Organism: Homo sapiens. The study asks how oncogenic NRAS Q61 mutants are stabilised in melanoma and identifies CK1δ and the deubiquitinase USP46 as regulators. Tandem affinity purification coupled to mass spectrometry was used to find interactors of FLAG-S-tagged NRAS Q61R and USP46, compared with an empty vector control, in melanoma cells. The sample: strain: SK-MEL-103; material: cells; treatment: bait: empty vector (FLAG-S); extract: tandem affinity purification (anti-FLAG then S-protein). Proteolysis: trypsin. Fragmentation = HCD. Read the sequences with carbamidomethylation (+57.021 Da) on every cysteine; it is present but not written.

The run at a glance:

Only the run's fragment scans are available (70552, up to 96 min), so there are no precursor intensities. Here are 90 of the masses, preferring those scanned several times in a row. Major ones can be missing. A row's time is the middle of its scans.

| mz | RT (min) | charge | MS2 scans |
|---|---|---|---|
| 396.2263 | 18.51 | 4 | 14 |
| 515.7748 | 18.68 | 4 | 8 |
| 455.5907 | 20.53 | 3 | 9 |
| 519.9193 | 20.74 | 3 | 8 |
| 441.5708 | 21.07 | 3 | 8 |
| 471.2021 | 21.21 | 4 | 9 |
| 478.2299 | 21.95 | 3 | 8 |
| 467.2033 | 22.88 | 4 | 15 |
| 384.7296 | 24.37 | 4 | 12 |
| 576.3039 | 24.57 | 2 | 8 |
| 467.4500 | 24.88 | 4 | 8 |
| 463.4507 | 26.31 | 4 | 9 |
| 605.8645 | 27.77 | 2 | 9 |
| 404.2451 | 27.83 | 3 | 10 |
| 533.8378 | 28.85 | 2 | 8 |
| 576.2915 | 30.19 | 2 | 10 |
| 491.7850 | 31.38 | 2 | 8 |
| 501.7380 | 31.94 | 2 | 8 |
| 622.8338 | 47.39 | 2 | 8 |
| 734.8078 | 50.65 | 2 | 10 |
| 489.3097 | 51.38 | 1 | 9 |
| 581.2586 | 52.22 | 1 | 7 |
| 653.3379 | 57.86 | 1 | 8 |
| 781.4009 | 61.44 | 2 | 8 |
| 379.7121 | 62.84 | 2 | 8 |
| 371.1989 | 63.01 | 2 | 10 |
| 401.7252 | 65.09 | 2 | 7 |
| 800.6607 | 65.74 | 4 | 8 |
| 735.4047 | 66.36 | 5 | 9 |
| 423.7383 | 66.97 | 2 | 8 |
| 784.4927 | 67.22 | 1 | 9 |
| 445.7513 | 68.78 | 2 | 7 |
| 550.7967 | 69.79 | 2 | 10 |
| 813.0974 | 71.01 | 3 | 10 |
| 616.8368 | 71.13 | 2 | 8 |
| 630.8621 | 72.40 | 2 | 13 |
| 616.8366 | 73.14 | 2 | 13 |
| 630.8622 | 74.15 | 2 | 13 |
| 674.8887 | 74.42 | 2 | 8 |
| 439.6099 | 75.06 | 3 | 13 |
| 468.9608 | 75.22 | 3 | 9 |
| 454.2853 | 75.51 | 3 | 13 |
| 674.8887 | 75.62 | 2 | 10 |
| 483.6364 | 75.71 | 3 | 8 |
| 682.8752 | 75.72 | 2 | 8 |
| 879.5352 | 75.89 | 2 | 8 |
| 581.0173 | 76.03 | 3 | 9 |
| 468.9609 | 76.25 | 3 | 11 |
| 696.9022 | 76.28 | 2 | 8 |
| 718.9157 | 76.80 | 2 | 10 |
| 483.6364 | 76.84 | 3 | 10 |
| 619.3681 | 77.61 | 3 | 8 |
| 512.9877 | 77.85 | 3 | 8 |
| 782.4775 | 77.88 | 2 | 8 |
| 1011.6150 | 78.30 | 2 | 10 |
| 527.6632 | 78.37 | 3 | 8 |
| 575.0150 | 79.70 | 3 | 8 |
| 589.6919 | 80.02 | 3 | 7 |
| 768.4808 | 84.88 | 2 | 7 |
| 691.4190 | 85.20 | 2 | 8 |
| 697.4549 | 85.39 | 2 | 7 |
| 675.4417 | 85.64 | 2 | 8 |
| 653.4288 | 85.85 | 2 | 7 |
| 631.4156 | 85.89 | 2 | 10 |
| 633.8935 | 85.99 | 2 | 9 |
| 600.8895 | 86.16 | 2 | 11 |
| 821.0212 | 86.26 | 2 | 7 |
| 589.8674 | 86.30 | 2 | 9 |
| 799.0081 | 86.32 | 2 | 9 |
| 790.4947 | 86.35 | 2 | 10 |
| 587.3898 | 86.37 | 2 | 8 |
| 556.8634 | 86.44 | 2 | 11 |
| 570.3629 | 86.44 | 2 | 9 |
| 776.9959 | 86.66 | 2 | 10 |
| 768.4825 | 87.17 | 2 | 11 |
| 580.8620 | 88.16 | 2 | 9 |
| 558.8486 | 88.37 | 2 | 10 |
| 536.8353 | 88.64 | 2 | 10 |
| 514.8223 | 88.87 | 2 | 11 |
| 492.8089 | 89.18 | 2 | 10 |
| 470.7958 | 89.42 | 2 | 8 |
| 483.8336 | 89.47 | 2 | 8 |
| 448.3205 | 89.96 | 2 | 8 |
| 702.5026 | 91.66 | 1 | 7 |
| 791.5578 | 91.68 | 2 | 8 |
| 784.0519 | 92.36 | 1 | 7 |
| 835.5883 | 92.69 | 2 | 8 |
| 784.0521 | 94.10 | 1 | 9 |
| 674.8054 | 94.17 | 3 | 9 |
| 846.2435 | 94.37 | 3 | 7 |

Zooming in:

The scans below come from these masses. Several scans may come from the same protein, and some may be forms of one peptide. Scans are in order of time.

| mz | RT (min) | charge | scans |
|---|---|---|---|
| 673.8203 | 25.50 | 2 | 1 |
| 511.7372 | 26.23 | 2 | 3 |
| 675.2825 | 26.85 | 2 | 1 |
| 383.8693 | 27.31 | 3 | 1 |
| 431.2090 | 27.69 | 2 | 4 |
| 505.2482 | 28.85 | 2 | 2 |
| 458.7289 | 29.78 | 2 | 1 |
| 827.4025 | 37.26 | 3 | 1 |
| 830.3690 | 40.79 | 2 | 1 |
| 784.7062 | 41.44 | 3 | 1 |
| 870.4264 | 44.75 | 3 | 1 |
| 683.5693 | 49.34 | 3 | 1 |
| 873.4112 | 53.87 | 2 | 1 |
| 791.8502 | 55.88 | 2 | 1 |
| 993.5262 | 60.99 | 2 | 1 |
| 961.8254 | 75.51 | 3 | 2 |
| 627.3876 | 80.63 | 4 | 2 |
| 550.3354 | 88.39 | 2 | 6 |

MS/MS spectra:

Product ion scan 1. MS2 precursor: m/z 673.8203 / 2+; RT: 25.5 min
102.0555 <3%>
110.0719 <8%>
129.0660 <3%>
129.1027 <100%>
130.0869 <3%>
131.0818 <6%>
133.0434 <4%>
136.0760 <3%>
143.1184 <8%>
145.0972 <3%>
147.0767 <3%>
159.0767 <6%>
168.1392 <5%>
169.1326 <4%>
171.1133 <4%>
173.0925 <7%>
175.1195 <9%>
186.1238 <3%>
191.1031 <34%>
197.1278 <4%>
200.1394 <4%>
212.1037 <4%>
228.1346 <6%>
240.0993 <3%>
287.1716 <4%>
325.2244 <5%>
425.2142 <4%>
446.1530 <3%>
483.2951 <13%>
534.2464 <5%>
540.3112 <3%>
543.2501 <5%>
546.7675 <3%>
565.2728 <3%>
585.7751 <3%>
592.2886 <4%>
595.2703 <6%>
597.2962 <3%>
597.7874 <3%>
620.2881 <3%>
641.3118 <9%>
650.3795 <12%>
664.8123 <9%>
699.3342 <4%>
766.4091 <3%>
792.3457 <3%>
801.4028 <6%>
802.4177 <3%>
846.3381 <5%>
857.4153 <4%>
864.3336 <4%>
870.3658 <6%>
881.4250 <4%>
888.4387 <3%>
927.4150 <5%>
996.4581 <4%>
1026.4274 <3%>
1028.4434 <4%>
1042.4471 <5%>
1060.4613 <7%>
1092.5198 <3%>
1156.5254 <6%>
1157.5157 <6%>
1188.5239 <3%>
First choice: SAKPVGPEDM(ox)GATA (prob. 99%)
Peak annotations:
- y2, 191.1031
- b5, 483.2951
- p-H2O++, 664.8123
- y2-H2O, 173.0925
- y11, 1060.4613
- PVGPED internal, 595.2703
- b12, 1156.5254
- b2, 159.0767
- a2, 131.0818
- y11-H2O, 1042.4471
- KPV internal, 325.2244
- b11++, 543.2501
- b11-H2O++, 534.2464
- y9-H2O, 846.3381
- y9, 864.3336
- b9, 881.4250
- b3, 287.1716
- y11-CH4SO, 996.4581
- b13-H2O++, 620.2881
- b6, 540.3112
- imm E, 102.0555
- b8, 766.4091
- y12-H2O++, 585.7751

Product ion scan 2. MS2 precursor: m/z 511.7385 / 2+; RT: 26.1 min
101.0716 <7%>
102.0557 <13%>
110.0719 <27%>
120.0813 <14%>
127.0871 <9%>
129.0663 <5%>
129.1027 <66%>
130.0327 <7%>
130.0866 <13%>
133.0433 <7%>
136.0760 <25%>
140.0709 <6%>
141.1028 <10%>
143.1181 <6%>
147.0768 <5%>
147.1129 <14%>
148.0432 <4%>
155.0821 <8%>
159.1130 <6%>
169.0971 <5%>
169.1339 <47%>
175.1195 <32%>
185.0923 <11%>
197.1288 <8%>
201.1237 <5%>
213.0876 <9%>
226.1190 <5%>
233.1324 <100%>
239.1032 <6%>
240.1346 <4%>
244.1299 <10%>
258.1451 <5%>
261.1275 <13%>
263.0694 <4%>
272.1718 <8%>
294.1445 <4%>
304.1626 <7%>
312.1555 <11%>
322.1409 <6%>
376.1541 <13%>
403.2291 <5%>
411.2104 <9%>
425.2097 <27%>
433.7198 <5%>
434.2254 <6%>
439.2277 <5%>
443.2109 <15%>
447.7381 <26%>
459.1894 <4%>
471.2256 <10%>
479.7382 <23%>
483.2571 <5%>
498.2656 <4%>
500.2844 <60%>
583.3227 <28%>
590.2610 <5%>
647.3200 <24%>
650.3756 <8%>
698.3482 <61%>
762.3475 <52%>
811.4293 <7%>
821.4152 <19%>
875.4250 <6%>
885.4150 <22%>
First choice: M(ox)IDM(ox)PVER (prob. 99%)
Peak annotations:
- a2, 233.1324
- y6-CH4SO, 698.3482
- y4, 500.2844
- y6, 762.3475
- y1, 175.1195
- y5-CH4SO, 583.3227
- y5, 647.3200
- p-CH4SO++, 479.7382
- b2, 261.1275
- imm E, 102.0557
- b3, 376.1541
- b3-CH4SO, 312.1555
- b2-CH4SO, 197.1288
- y2, 304.1626
- y7-CH4SO, 811.4293
- y7, 875.4250
- y3, 403.2291
- y4-NH3, 483.2571
- b4-CH4SO, 459.1894

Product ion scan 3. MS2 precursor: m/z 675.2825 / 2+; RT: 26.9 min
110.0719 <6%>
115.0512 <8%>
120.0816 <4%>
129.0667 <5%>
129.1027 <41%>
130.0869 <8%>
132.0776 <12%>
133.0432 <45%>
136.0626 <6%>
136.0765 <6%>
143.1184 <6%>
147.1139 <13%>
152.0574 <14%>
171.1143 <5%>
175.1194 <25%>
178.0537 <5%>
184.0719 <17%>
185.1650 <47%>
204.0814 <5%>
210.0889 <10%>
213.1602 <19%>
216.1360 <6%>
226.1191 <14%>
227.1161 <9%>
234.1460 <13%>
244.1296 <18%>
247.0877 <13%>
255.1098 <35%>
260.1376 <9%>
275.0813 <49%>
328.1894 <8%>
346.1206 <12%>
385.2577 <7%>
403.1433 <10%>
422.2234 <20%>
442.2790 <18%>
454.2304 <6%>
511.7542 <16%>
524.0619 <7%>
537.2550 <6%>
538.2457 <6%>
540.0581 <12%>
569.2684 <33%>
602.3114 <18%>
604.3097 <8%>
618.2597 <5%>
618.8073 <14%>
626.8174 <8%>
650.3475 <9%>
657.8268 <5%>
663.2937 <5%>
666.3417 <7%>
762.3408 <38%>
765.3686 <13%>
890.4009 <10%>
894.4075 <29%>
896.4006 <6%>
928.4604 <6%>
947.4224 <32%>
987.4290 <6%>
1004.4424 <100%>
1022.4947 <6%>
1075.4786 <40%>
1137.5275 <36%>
First choice: GGCAGGQCCGPLR (prob. 99%)
Peak annotations:
- y9, 1004.4424
- b3, 275.0813
- imm C(cam), 133.0432
- y10, 1075.4786
- y6, 762.3408
- y8, 947.4224
- y1, 175.1194
- y5, 602.3114
- y4, 442.2790
- a3, 247.0877
- b4, 346.1206
- b5, 403.1433
- y7, 890.4009
- b2, 115.0512
- y3, 385.2577
- y10++, 538.2457
- y9-NH3, 987.4290
- y11++, 618.2597
Looks chimeric with: LVDKEDIDTSSK, 2+, precursor 675.35. Ions: y1 147.1139, b2 213.1602, y2 234.1460, b3 328.1894, y4 422.2234, y5 537.2550, y7 765.3686, y8 894.4075, b8 928.4604, y10 1137.5275

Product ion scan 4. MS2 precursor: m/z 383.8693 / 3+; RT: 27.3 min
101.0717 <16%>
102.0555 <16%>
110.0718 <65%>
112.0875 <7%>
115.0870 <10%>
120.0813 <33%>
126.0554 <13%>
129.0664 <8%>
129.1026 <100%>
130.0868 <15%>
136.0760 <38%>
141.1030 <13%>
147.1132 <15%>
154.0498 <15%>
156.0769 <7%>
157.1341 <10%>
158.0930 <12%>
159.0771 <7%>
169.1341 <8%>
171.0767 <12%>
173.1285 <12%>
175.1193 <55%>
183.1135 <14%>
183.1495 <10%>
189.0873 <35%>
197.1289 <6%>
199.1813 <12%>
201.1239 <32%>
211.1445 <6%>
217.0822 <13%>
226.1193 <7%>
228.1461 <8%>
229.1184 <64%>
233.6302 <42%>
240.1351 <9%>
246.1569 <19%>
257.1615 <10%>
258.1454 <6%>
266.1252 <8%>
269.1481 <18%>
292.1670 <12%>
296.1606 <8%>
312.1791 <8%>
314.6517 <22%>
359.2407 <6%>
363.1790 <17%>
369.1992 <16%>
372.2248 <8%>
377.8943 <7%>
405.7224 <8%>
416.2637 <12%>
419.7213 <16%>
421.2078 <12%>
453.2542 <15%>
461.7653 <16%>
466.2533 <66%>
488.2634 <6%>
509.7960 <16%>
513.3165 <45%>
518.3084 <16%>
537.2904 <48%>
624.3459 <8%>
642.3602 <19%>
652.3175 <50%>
First choice: SEYKEPGIAR (prob. 99%)
Peak annotations:
- y1, 175.1193
- y5, 513.3165
- imm Y, 136.0760
- a2, 189.0873
- y6, 642.3602
- y2, 246.1569
- imm E, 102.0555
- b2, 217.0822
- EYK internal, 421.2078
- y4, 416.2637
- y1-NH3, 158.0930
- y5++, 257.1615
- y6-H2O, 624.3459
- y2-H2O, 228.1461
- imm R-NH3, 112.0875
- y3, 359.2407

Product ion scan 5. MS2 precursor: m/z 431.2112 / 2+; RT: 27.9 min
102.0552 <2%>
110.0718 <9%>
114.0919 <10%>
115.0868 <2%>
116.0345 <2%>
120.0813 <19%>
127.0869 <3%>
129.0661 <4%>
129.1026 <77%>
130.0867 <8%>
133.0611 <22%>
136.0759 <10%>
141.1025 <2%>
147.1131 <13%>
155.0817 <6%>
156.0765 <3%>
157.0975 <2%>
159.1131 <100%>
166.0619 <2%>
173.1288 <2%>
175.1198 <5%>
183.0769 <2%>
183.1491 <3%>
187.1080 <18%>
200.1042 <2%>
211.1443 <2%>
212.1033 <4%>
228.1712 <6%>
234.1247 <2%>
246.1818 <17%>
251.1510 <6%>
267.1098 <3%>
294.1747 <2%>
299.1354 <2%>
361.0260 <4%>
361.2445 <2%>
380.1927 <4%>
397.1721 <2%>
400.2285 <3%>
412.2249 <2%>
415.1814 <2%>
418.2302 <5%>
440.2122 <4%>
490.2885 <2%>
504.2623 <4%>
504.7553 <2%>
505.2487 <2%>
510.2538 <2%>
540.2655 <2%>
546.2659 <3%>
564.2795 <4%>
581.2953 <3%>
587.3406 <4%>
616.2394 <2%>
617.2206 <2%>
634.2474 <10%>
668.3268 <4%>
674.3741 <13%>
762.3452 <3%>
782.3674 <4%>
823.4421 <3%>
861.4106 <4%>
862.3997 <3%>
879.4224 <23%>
First choice: not identified
Several fragments fit a peptide of similar m/z: SVVKPNSYGDVK, 3+, precursor 431.57. Ions: y1 147.1131, b2 187.1080, y2 246.1818, y4 418.2302, y5 581.2953, y6 668.3268, y7 782.3674, y8 879.4224

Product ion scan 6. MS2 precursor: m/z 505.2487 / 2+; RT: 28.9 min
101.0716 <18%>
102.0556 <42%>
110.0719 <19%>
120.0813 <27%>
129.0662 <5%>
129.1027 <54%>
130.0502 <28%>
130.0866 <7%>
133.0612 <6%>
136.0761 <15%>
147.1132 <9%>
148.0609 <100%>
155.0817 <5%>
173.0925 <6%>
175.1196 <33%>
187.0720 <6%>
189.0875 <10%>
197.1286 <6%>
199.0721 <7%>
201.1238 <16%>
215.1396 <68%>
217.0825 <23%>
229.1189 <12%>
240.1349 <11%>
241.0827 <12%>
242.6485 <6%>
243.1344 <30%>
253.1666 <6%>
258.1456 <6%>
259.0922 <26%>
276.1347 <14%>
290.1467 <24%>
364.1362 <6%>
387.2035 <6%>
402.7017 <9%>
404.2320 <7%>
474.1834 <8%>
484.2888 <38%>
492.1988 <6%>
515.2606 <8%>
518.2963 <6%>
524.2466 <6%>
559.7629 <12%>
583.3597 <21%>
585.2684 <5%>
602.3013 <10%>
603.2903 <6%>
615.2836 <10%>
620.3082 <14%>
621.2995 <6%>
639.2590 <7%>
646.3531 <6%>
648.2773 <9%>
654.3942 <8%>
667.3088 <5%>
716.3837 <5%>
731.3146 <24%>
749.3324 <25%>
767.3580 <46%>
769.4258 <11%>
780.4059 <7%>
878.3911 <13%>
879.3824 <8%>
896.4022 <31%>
First choice: IEKFQSEE (prob. 99%)
Peak annotations:
- y1, 148.0609
- a2, 215.1396
- y6, 767.3580
- imm E, 102.0556
- y7, 896.4022
- b2, 243.1344
- y1-H2O, 130.0502
- imm F, 120.0813
- y2-H2O, 259.0922
- SE internal, 217.0825
- imm Q, 101.0716
- FQ internal, 276.1347
- y7-H2O, 878.3911
- EK-H2O internal, 240.1349
- SE-CO internal, 189.0875
- y7-NH3, 879.3824
- y4-H2O, 474.1834
- KFQ internal, 404.2320
- SE-H2O internal, 199.0721
- y5, 639.2590
- EK internal, 258.1456
- y4, 492.1988
- b4, 518.2963
- y3, 364.1362
- b5, 646.3531

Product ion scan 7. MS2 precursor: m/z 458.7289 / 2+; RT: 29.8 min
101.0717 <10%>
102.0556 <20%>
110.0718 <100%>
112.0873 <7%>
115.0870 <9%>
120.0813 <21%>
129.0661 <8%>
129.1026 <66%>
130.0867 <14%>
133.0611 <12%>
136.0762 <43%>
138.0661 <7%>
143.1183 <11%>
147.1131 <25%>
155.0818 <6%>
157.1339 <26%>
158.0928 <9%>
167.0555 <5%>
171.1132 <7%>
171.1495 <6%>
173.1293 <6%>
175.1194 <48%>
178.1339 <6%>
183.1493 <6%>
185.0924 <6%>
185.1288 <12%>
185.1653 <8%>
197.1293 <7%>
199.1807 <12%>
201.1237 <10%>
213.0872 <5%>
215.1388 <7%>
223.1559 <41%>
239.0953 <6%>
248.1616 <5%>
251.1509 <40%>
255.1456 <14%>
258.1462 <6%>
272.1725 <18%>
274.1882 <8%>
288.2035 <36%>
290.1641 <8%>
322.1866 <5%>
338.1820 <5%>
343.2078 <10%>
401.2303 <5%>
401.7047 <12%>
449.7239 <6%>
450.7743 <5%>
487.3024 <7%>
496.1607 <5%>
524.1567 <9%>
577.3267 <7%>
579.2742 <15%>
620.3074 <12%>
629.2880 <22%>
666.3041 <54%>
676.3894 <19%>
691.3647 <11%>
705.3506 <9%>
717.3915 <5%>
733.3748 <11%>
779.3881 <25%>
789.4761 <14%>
First choice: HLSPCFR (prob. 95%)
Peak annotations:
- imm H, 110.0718
- y5, 666.3041
- y1, 175.1194
- a2, 223.1559
- b2, 251.1509
- y6, 779.3881
- imm F, 120.0813
- y4, 579.2742
- y1-NH3, 158.0928
- imm R-NH3, 112.0873
- p-H2O++, 449.7239
- y2, 322.1866
- b3, 338.1820

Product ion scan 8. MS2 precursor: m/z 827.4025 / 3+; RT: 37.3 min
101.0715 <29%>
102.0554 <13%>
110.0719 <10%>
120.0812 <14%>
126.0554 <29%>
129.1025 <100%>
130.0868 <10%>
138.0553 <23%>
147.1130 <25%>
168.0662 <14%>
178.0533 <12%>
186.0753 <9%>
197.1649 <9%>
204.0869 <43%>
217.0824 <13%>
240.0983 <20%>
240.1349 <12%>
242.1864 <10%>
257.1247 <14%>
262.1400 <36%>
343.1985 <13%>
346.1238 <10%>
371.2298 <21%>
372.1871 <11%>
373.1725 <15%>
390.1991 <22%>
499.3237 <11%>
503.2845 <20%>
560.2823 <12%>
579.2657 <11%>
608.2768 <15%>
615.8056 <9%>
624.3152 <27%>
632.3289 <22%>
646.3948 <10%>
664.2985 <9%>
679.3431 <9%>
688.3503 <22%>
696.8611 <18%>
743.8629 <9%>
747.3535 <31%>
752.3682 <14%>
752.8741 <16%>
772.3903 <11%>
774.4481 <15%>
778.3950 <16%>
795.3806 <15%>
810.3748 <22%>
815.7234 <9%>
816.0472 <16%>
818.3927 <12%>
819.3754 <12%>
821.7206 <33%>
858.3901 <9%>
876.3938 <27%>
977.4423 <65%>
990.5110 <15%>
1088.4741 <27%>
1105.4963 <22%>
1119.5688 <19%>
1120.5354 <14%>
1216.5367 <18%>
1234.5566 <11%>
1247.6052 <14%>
First choice: KIEKFQSEEQQQTEDELQDK (prob. 99%)
Peak annotations:
- y1-H2O, 129.1025
- y8, 977.4423
- y2, 262.1400
- p-NH3+++, 821.7206
- y6, 747.3535
- imm Q, 101.0715
- y7, 876.3938
- b10++, 624.3152
- y9-NH3, 1088.4741
- y1, 147.1130
- y9, 1105.4963
- y3, 390.1991
- y5, 632.3289
- b11++, 688.3503
- b3, 371.2298
- y4, 503.2845
- b9, 1119.5688
- y10-NH3, 1216.5367
- b12++ isotope, 752.8741
- y3-NH3, 373.1725
- b8, 990.5110
- b6, 774.4481
- y10-H2O++, 608.2768
- imm F, 120.0812
- b12++, 752.3682
- QQ internal, 257.1247
- b10, 1247.6052
- imm E, 102.0554
- SE internal, 217.0824
- b9++, 560.2823
- y3-H2O, 372.1871
- b4, 499.3237
- y1-NH3, 130.0868
- SEE internal, 346.1238
- b2, 242.1864
- b5, 646.3948
- b10-NH3++, 615.8056
- b11-H2O++, 679.3431
- y7-H2O, 858.3901
- b12-NH3++, 743.8629

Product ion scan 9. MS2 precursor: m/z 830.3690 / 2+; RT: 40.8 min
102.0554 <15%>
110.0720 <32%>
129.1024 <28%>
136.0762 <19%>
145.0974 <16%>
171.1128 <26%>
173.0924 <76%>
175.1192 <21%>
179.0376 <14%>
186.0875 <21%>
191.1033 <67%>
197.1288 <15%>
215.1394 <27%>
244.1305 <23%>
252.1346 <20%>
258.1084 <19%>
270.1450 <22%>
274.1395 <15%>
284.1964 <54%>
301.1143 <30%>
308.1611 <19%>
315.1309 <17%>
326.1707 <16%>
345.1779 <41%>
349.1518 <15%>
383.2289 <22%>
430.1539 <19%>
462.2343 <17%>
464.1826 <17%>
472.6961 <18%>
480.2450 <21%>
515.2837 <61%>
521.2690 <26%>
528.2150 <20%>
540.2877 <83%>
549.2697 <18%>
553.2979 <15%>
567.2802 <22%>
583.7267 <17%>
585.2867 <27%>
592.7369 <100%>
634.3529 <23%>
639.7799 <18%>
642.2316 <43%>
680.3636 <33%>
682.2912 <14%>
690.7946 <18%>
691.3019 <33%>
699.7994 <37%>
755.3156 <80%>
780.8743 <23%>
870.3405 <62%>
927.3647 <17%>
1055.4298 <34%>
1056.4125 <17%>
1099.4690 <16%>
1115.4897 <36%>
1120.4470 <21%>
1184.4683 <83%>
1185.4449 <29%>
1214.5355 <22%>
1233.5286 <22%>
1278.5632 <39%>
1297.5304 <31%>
First choice: HM(ox)DGGQIDGQEITATA (prob. 99%)
Peak annotations:
- b11++, 592.7369
- b11, 1184.4683
- b7, 755.3156
- y2-H2O, 173.0924
- y2, 191.1033
- b8, 870.3405
- b6, 642.2316
- y4-H2O, 345.1779
- b13++, 699.7994
- b10, 1055.4298
- imm H, 110.0720
- DGQ internal, 301.1143
- IT internal, 215.1394
- y3-H2O, 244.1305
- GQ internal, 186.0875
- b10++, 528.2150
- QE internal, 258.1084
- b13-H2O++, 690.7946
- b11-H2O++, 583.7267
- b9++, 464.1826
- GQE internal, 315.1309
- b9, 927.3647
- IT-H2O internal, 197.1288
- TAT internal, 274.1395
- imm E, 102.0554

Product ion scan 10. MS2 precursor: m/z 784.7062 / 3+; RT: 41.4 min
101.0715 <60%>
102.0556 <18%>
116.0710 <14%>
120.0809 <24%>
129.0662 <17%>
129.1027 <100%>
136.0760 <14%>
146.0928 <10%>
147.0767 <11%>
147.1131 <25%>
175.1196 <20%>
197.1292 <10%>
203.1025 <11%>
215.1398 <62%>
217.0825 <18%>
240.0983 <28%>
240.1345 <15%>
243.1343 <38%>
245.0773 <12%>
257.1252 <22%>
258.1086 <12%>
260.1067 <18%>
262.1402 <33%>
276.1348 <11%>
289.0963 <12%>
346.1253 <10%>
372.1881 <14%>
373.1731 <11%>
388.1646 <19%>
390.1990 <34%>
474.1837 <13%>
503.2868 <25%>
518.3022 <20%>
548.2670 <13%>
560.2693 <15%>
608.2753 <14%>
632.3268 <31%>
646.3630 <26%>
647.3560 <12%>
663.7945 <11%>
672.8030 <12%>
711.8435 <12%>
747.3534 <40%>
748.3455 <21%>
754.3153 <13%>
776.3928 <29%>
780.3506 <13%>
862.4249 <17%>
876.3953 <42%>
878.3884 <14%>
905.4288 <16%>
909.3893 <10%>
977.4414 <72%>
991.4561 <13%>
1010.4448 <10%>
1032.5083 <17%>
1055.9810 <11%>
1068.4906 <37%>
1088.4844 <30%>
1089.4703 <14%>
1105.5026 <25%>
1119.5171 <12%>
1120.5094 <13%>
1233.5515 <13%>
Compared with scan 8, the neutral mass is about 128.09 Da lighter. Recurring here: scan 8's y2, y3, y4, y5, y6, y7, y8 and y9. Moved by the same mass, divided by the ion's charge: that scan's b3 to 243.1343 (b2 here), b5 to 518.3022 (b4 here), b6 to 646.3630 (b5 here), b8 to 862.4249 (b7 here), b10++ to 560.2693 (b9++ here).
First choice: IEKFQSEEQQQTEDELQDK (prob. 99%)
Peak annotations:
- y1-H2O, 129.1027
- y8, 977.4414
- a2, 215.1398
- imm Q, 101.0715
- y7, 876.3953
- y6, 747.3534
- b2, 243.1343
- y3, 390.1990
- y2, 262.1402
- y5, 632.3268
- y9-NH3, 1088.4844
- EQ-H2O internal, 240.0983
- b5, 646.3630
- y1, 147.1131
- y9, 1105.5026
- y4, 503.2868
- imm F, 120.0809
- QQ internal, 257.1252
- b4, 518.3022
- SE internal, 217.0825
- imm E, 102.0556
- b7, 862.4249
- b9++, 560.2693
- y3-H2O, 372.1881
- y10-H2O++, 608.2753
- QSEE internal, 474.1837
- y10, 1233.5515
- EQ internal, 258.1086
- ED internal, 245.0773
- y11-NH3++, 672.8030
- y3-NH3, 373.1731
- FQ internal, 276.1348
- SEE internal, 346.1253
- y15-NH3++, 909.3893

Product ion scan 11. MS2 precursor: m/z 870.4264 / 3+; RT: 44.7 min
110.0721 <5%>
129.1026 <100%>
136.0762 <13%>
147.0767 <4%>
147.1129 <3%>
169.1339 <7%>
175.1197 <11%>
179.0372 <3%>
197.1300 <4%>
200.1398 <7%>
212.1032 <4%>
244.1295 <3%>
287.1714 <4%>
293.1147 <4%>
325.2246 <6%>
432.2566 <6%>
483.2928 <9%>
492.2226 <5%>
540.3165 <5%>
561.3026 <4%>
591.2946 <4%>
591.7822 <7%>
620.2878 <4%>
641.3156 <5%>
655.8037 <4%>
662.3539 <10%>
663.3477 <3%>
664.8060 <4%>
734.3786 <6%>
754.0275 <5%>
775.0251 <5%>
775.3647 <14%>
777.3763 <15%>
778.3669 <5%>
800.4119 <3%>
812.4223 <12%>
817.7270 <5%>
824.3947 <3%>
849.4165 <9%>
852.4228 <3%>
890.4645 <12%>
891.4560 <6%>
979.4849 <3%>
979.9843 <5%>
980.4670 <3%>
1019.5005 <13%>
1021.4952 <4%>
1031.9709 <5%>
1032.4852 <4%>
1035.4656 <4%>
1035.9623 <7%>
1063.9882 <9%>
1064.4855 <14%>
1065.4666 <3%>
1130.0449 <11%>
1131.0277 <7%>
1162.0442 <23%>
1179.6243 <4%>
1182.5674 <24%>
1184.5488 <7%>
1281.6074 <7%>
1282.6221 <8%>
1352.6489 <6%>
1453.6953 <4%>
Relative to scan 1, this peptide measures about 1262.63 Da heavier. The peaks in common include that scan's b3, b5 and b6.
First choice: SAKPVGPEDM(ox)GATAVYELDTEKER (prob. 99%)
Peak annotations:
- y9, 1182.5674
- y21++, 1162.0442
- y6, 777.3763
- y19++ isotope, 1064.4855
- y8, 1019.5005
- imm Y, 136.0762
- y7, 890.4645
- y21-CH4SO++, 1130.0449
- y1, 175.1197
- y5, 662.3539
- b5, 483.2928
- y19++, 1063.9882
- y18++ isotope, 1035.9623
- y10, 1281.6074
- y9++, 591.7822
- y11, 1352.6489
- y3, 432.2566
- KPV internal, 325.2246
- y10++, 641.3156
- y21+++, 775.0251
- b6, 540.3165
- y22+++, 817.7270
- b14++, 664.8060
- y18++, 1035.4656
- b14-H2O++, 655.8037
- y4, 561.3026
- y12, 1453.6953
- b3, 287.1714
- b13-H2O++, 620.2878
- b11-CH4SO, 1021.4952
- ATA internal, 244.1295

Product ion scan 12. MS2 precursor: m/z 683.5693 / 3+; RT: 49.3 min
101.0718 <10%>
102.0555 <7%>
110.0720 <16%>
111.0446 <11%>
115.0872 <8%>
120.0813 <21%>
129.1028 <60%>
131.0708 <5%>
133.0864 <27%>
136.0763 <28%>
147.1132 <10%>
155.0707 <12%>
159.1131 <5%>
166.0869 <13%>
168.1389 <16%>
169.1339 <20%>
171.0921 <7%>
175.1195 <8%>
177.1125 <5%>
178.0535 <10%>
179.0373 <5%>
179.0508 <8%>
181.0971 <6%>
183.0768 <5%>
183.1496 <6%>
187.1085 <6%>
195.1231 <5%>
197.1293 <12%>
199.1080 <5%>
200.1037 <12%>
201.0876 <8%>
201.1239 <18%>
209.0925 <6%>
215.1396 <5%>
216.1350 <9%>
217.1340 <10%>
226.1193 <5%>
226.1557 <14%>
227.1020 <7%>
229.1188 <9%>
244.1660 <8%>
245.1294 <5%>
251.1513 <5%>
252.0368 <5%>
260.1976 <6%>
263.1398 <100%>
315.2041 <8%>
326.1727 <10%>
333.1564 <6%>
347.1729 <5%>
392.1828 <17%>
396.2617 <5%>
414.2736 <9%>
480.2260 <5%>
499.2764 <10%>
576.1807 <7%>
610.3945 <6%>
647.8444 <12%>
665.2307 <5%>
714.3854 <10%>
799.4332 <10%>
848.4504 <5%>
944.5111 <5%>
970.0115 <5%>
First choice: no reliable match

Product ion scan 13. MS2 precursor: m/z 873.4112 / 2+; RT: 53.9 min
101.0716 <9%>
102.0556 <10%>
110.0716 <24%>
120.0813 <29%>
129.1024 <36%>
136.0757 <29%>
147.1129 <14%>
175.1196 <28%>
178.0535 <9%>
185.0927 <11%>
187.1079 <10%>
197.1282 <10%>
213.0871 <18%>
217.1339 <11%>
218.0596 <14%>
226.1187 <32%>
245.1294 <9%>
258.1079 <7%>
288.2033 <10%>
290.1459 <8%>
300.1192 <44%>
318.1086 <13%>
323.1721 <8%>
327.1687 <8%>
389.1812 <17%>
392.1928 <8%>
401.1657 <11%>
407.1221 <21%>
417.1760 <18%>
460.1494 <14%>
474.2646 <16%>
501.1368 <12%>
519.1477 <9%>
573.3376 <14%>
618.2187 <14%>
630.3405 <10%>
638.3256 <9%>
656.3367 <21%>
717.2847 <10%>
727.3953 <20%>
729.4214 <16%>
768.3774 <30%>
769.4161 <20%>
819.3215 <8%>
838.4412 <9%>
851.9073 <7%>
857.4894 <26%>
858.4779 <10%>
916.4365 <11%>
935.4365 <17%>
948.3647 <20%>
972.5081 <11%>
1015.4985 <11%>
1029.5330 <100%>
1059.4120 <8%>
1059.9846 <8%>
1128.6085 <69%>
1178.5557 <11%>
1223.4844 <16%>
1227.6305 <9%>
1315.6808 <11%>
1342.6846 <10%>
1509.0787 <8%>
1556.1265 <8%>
First choice: GCGEDVVGDGAGVVALDR (prob. 99%)
Peak annotations:
- y11, 1029.5330
- y12, 1128.6085
- y1, 175.1196
- y9, 857.4894
- y4, 474.2646
- y7, 729.4214
- b6, 618.2187
- b2, 218.0596
- y5, 573.3376
- b5-H2O, 501.1368
- GEDV internal, 401.1657
- y10, 972.5081
- y14, 1342.6846
- imm E, 102.0556
- b7, 717.2847
- b5, 519.1477
- y2, 290.1459

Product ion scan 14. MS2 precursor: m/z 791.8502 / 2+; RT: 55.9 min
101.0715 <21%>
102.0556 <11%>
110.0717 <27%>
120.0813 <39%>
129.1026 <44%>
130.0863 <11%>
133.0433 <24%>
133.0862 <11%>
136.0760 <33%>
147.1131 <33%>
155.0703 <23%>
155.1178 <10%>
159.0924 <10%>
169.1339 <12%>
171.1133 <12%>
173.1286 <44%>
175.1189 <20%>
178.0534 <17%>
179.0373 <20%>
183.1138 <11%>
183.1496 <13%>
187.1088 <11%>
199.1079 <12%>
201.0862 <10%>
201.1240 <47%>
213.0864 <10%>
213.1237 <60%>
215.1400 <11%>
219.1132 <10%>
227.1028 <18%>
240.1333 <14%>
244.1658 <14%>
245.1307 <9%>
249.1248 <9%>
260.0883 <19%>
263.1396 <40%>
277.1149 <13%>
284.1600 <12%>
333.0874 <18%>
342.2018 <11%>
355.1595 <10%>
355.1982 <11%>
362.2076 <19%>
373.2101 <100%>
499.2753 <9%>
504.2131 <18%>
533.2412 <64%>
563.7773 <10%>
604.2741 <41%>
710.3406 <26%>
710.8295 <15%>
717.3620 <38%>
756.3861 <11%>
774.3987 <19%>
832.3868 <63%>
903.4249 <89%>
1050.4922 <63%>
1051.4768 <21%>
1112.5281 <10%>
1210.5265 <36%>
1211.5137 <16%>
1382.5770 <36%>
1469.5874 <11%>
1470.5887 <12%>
First choice: LSGDCFADLACPEK (prob. 99%)
Peak annotations:
- y3, 373.2101
- y8, 903.4249
- y4, 533.2412
- y7, 832.3868
- y9, 1050.4922
- b2, 201.1240
- a2, 173.1286
- y1-H2O, 129.1026
- y5, 604.2741
- imm F, 120.0813
- y6, 717.3620
- y12, 1382.5770
- y10, 1210.5265
- y1, 147.1131
- imm C(cam), 133.0433
- SGD internal, 260.0883
- PE internal, 227.1028
- GDC internal, 333.0874
- b3-H2O, 240.1333
- PE-CO internal, 199.1079
- y1-NH3, 130.0863
- y3-H2O, 355.1982
- b2-H2O, 183.1138
- imm E, 102.0556
- FA internal, 219.1132
- b4-H2O, 355.1595

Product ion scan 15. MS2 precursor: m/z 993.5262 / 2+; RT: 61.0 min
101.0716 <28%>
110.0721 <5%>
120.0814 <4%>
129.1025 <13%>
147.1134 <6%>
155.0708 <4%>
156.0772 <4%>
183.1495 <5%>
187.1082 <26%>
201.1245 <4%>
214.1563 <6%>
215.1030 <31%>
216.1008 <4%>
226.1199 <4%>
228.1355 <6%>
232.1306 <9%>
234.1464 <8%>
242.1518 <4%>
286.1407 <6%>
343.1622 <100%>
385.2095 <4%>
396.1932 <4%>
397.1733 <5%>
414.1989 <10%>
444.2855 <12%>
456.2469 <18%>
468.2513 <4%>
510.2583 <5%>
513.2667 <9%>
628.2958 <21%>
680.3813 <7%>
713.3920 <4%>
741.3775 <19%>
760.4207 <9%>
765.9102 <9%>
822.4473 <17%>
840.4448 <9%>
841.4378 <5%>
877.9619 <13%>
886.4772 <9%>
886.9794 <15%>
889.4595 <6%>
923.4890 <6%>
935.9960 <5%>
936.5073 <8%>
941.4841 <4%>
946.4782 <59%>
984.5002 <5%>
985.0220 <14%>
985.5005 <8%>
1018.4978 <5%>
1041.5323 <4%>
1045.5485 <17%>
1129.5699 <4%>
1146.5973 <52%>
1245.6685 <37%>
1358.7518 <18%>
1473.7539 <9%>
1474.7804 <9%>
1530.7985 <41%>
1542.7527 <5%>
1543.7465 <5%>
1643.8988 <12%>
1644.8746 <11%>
First choice: DVQIGDIVTVGECRPLSK (prob. 99%)
Peak annotations:
- b3, 343.1622
- y8, 946.4782
- y10, 1146.5973
- y14, 1530.7985
- y11, 1245.6685
- b2, 215.1030
- imm Q, 101.0716
- a2, 187.1082
- b6, 628.2958
- b7, 741.3775
- b4, 456.2469
- y12, 1358.7518
- y9, 1045.5485
- y15++, 822.4473
- y16++ isotope, 886.9794
- p-NH3++, 985.0220
- y1-H2O, 129.1025
- y16-NH3++, 877.9619
- y4, 444.2855
- y15, 1643.8988
- QIGD internal, 414.1989
- y6, 760.4207
- y16++, 886.4772
- y14++, 765.9102
- b5, 513.2667
- b8, 840.4448
- y2, 234.1464
- y1, 147.1134
- QI-CO internal, 214.1563
- IGD internal, 286.1407
- b9-H2O, 923.4890
- VQ internal, 228.1355
- y7, 889.4595
- b14 isotope, 1543.7465
- b14, 1542.7527
- y17++, 935.9960
- y10-NH3, 1129.5699
- QI internal, 242.1518
- GDIV internal, 385.2095
- VT internal, 201.1245
- b9, 941.4841

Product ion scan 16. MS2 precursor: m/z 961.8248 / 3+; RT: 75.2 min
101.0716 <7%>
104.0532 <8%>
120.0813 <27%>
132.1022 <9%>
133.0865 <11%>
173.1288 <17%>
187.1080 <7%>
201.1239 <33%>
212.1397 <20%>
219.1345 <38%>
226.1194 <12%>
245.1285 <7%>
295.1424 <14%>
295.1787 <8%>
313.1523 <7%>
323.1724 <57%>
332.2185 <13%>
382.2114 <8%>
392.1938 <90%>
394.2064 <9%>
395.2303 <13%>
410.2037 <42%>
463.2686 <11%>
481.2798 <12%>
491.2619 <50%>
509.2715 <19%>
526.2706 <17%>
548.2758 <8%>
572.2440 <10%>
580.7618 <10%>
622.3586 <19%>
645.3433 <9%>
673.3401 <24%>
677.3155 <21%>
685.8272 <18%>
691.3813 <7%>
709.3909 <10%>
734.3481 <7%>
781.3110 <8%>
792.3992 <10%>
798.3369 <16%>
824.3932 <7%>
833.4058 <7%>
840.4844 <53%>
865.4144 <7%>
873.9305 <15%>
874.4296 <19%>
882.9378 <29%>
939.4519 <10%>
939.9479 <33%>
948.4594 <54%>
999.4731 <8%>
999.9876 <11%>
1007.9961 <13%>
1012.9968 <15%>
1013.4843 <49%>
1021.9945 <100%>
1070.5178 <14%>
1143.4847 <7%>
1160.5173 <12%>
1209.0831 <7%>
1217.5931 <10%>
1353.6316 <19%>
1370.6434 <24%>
First choice: not identified

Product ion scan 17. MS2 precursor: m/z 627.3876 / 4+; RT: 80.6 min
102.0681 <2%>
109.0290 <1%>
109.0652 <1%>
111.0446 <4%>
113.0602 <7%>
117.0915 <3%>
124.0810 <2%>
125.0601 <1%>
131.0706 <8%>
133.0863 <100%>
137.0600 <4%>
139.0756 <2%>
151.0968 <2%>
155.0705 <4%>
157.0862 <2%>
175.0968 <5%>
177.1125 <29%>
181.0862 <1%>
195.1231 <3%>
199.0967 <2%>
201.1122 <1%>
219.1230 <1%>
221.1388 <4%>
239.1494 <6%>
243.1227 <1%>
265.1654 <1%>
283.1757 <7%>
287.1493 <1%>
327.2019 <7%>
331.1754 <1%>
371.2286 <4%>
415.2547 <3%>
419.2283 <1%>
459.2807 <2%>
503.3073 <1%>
First choice: unassigned

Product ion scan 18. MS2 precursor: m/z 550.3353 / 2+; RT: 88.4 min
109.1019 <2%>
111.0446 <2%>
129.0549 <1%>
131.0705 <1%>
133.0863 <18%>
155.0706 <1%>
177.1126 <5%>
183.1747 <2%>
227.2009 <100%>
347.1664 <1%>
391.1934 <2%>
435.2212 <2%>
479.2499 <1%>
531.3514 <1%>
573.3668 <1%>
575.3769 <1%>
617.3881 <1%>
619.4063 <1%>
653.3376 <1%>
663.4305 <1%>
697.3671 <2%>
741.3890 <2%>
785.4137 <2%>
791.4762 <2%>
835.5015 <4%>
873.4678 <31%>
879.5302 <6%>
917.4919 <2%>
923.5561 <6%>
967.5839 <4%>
First choice: no peptide assigned

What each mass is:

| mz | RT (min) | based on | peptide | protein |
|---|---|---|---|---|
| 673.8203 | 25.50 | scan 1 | SAKPVGPEDM(ox)GATA | RNF113A (or a close relative) |
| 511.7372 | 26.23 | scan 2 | M(ox)IDM(ox)PVER | RNPS1 |
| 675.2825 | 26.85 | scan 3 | GGCAGGQCCGPLR | SLIT2 |
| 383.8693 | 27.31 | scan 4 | SEYKEPGIAR | SLIT2 |
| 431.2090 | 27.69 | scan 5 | unlabelled | - |
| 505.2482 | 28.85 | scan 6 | IEKFQSEE | CSN2 of Bos taurus, a contaminant |
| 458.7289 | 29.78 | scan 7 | HLSPCFR | RPS11 |
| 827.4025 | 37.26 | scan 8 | KIEKFQSEEQQQTEDELQDK | CSN2 of Bos taurus, a contaminant |
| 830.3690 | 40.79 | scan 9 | HM(ox)DGGQIDGQEITATA | RNPS1 |
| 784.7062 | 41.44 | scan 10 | IEKFQSEEQQQTEDELQDK | CSN2 of Bos taurus, a contaminant |
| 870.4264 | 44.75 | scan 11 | SAKPVGPEDM(ox)GATAVYELDTEKER | RNF113A |
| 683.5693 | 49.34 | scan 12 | unlabelled | - |
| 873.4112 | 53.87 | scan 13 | GCGEDVVGDGAGVVALDR | TRIP6 |
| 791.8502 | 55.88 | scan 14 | LSGDCFADLACPEK | SLIT2 |
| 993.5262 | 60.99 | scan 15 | DVQIGDIVTVGECRPLSK | RPS11 |
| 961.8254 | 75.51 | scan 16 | unlabelled | - |
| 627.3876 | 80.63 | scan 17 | unlabelled | - |
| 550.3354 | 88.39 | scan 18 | likely an ethoxylated polymer, one of a series with steps of C2H4O | - |

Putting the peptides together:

- Scans 1 and 11: 2 peptides of E3 ubiquitin-protein ligase RNF113A (RNF113A, O15541). These scans cover residues 105-128 of its 343 residues. 1 of the peptides could also come from a close relative.
- Scans 2 and 9: 2 peptides of RNA-binding protein with serine-rich domain 1 (RNPS1, Q15287). These scans cover residues 189-196 and 222-237 of its 305 residues.
- Scans 3, 4 and 14: 3 peptides of Slit homolog 2 protein (SLIT2, O94813). These scans cover residues 496-509, 876-885 and 1484-1496 of its 1529 residues.
- Scans 6, 8 and 10: 3 peptides of Beta-casein (CSN2, P02666, Bos taurus), a common contaminant. These scans cover residues 44-63 of its 224 residues.
- Scans 7 and 15: 2 peptides of Small ribosomal subunit protein uS17 (RPS11, P62280). These scans cover residues 112-136 of its 158 residues.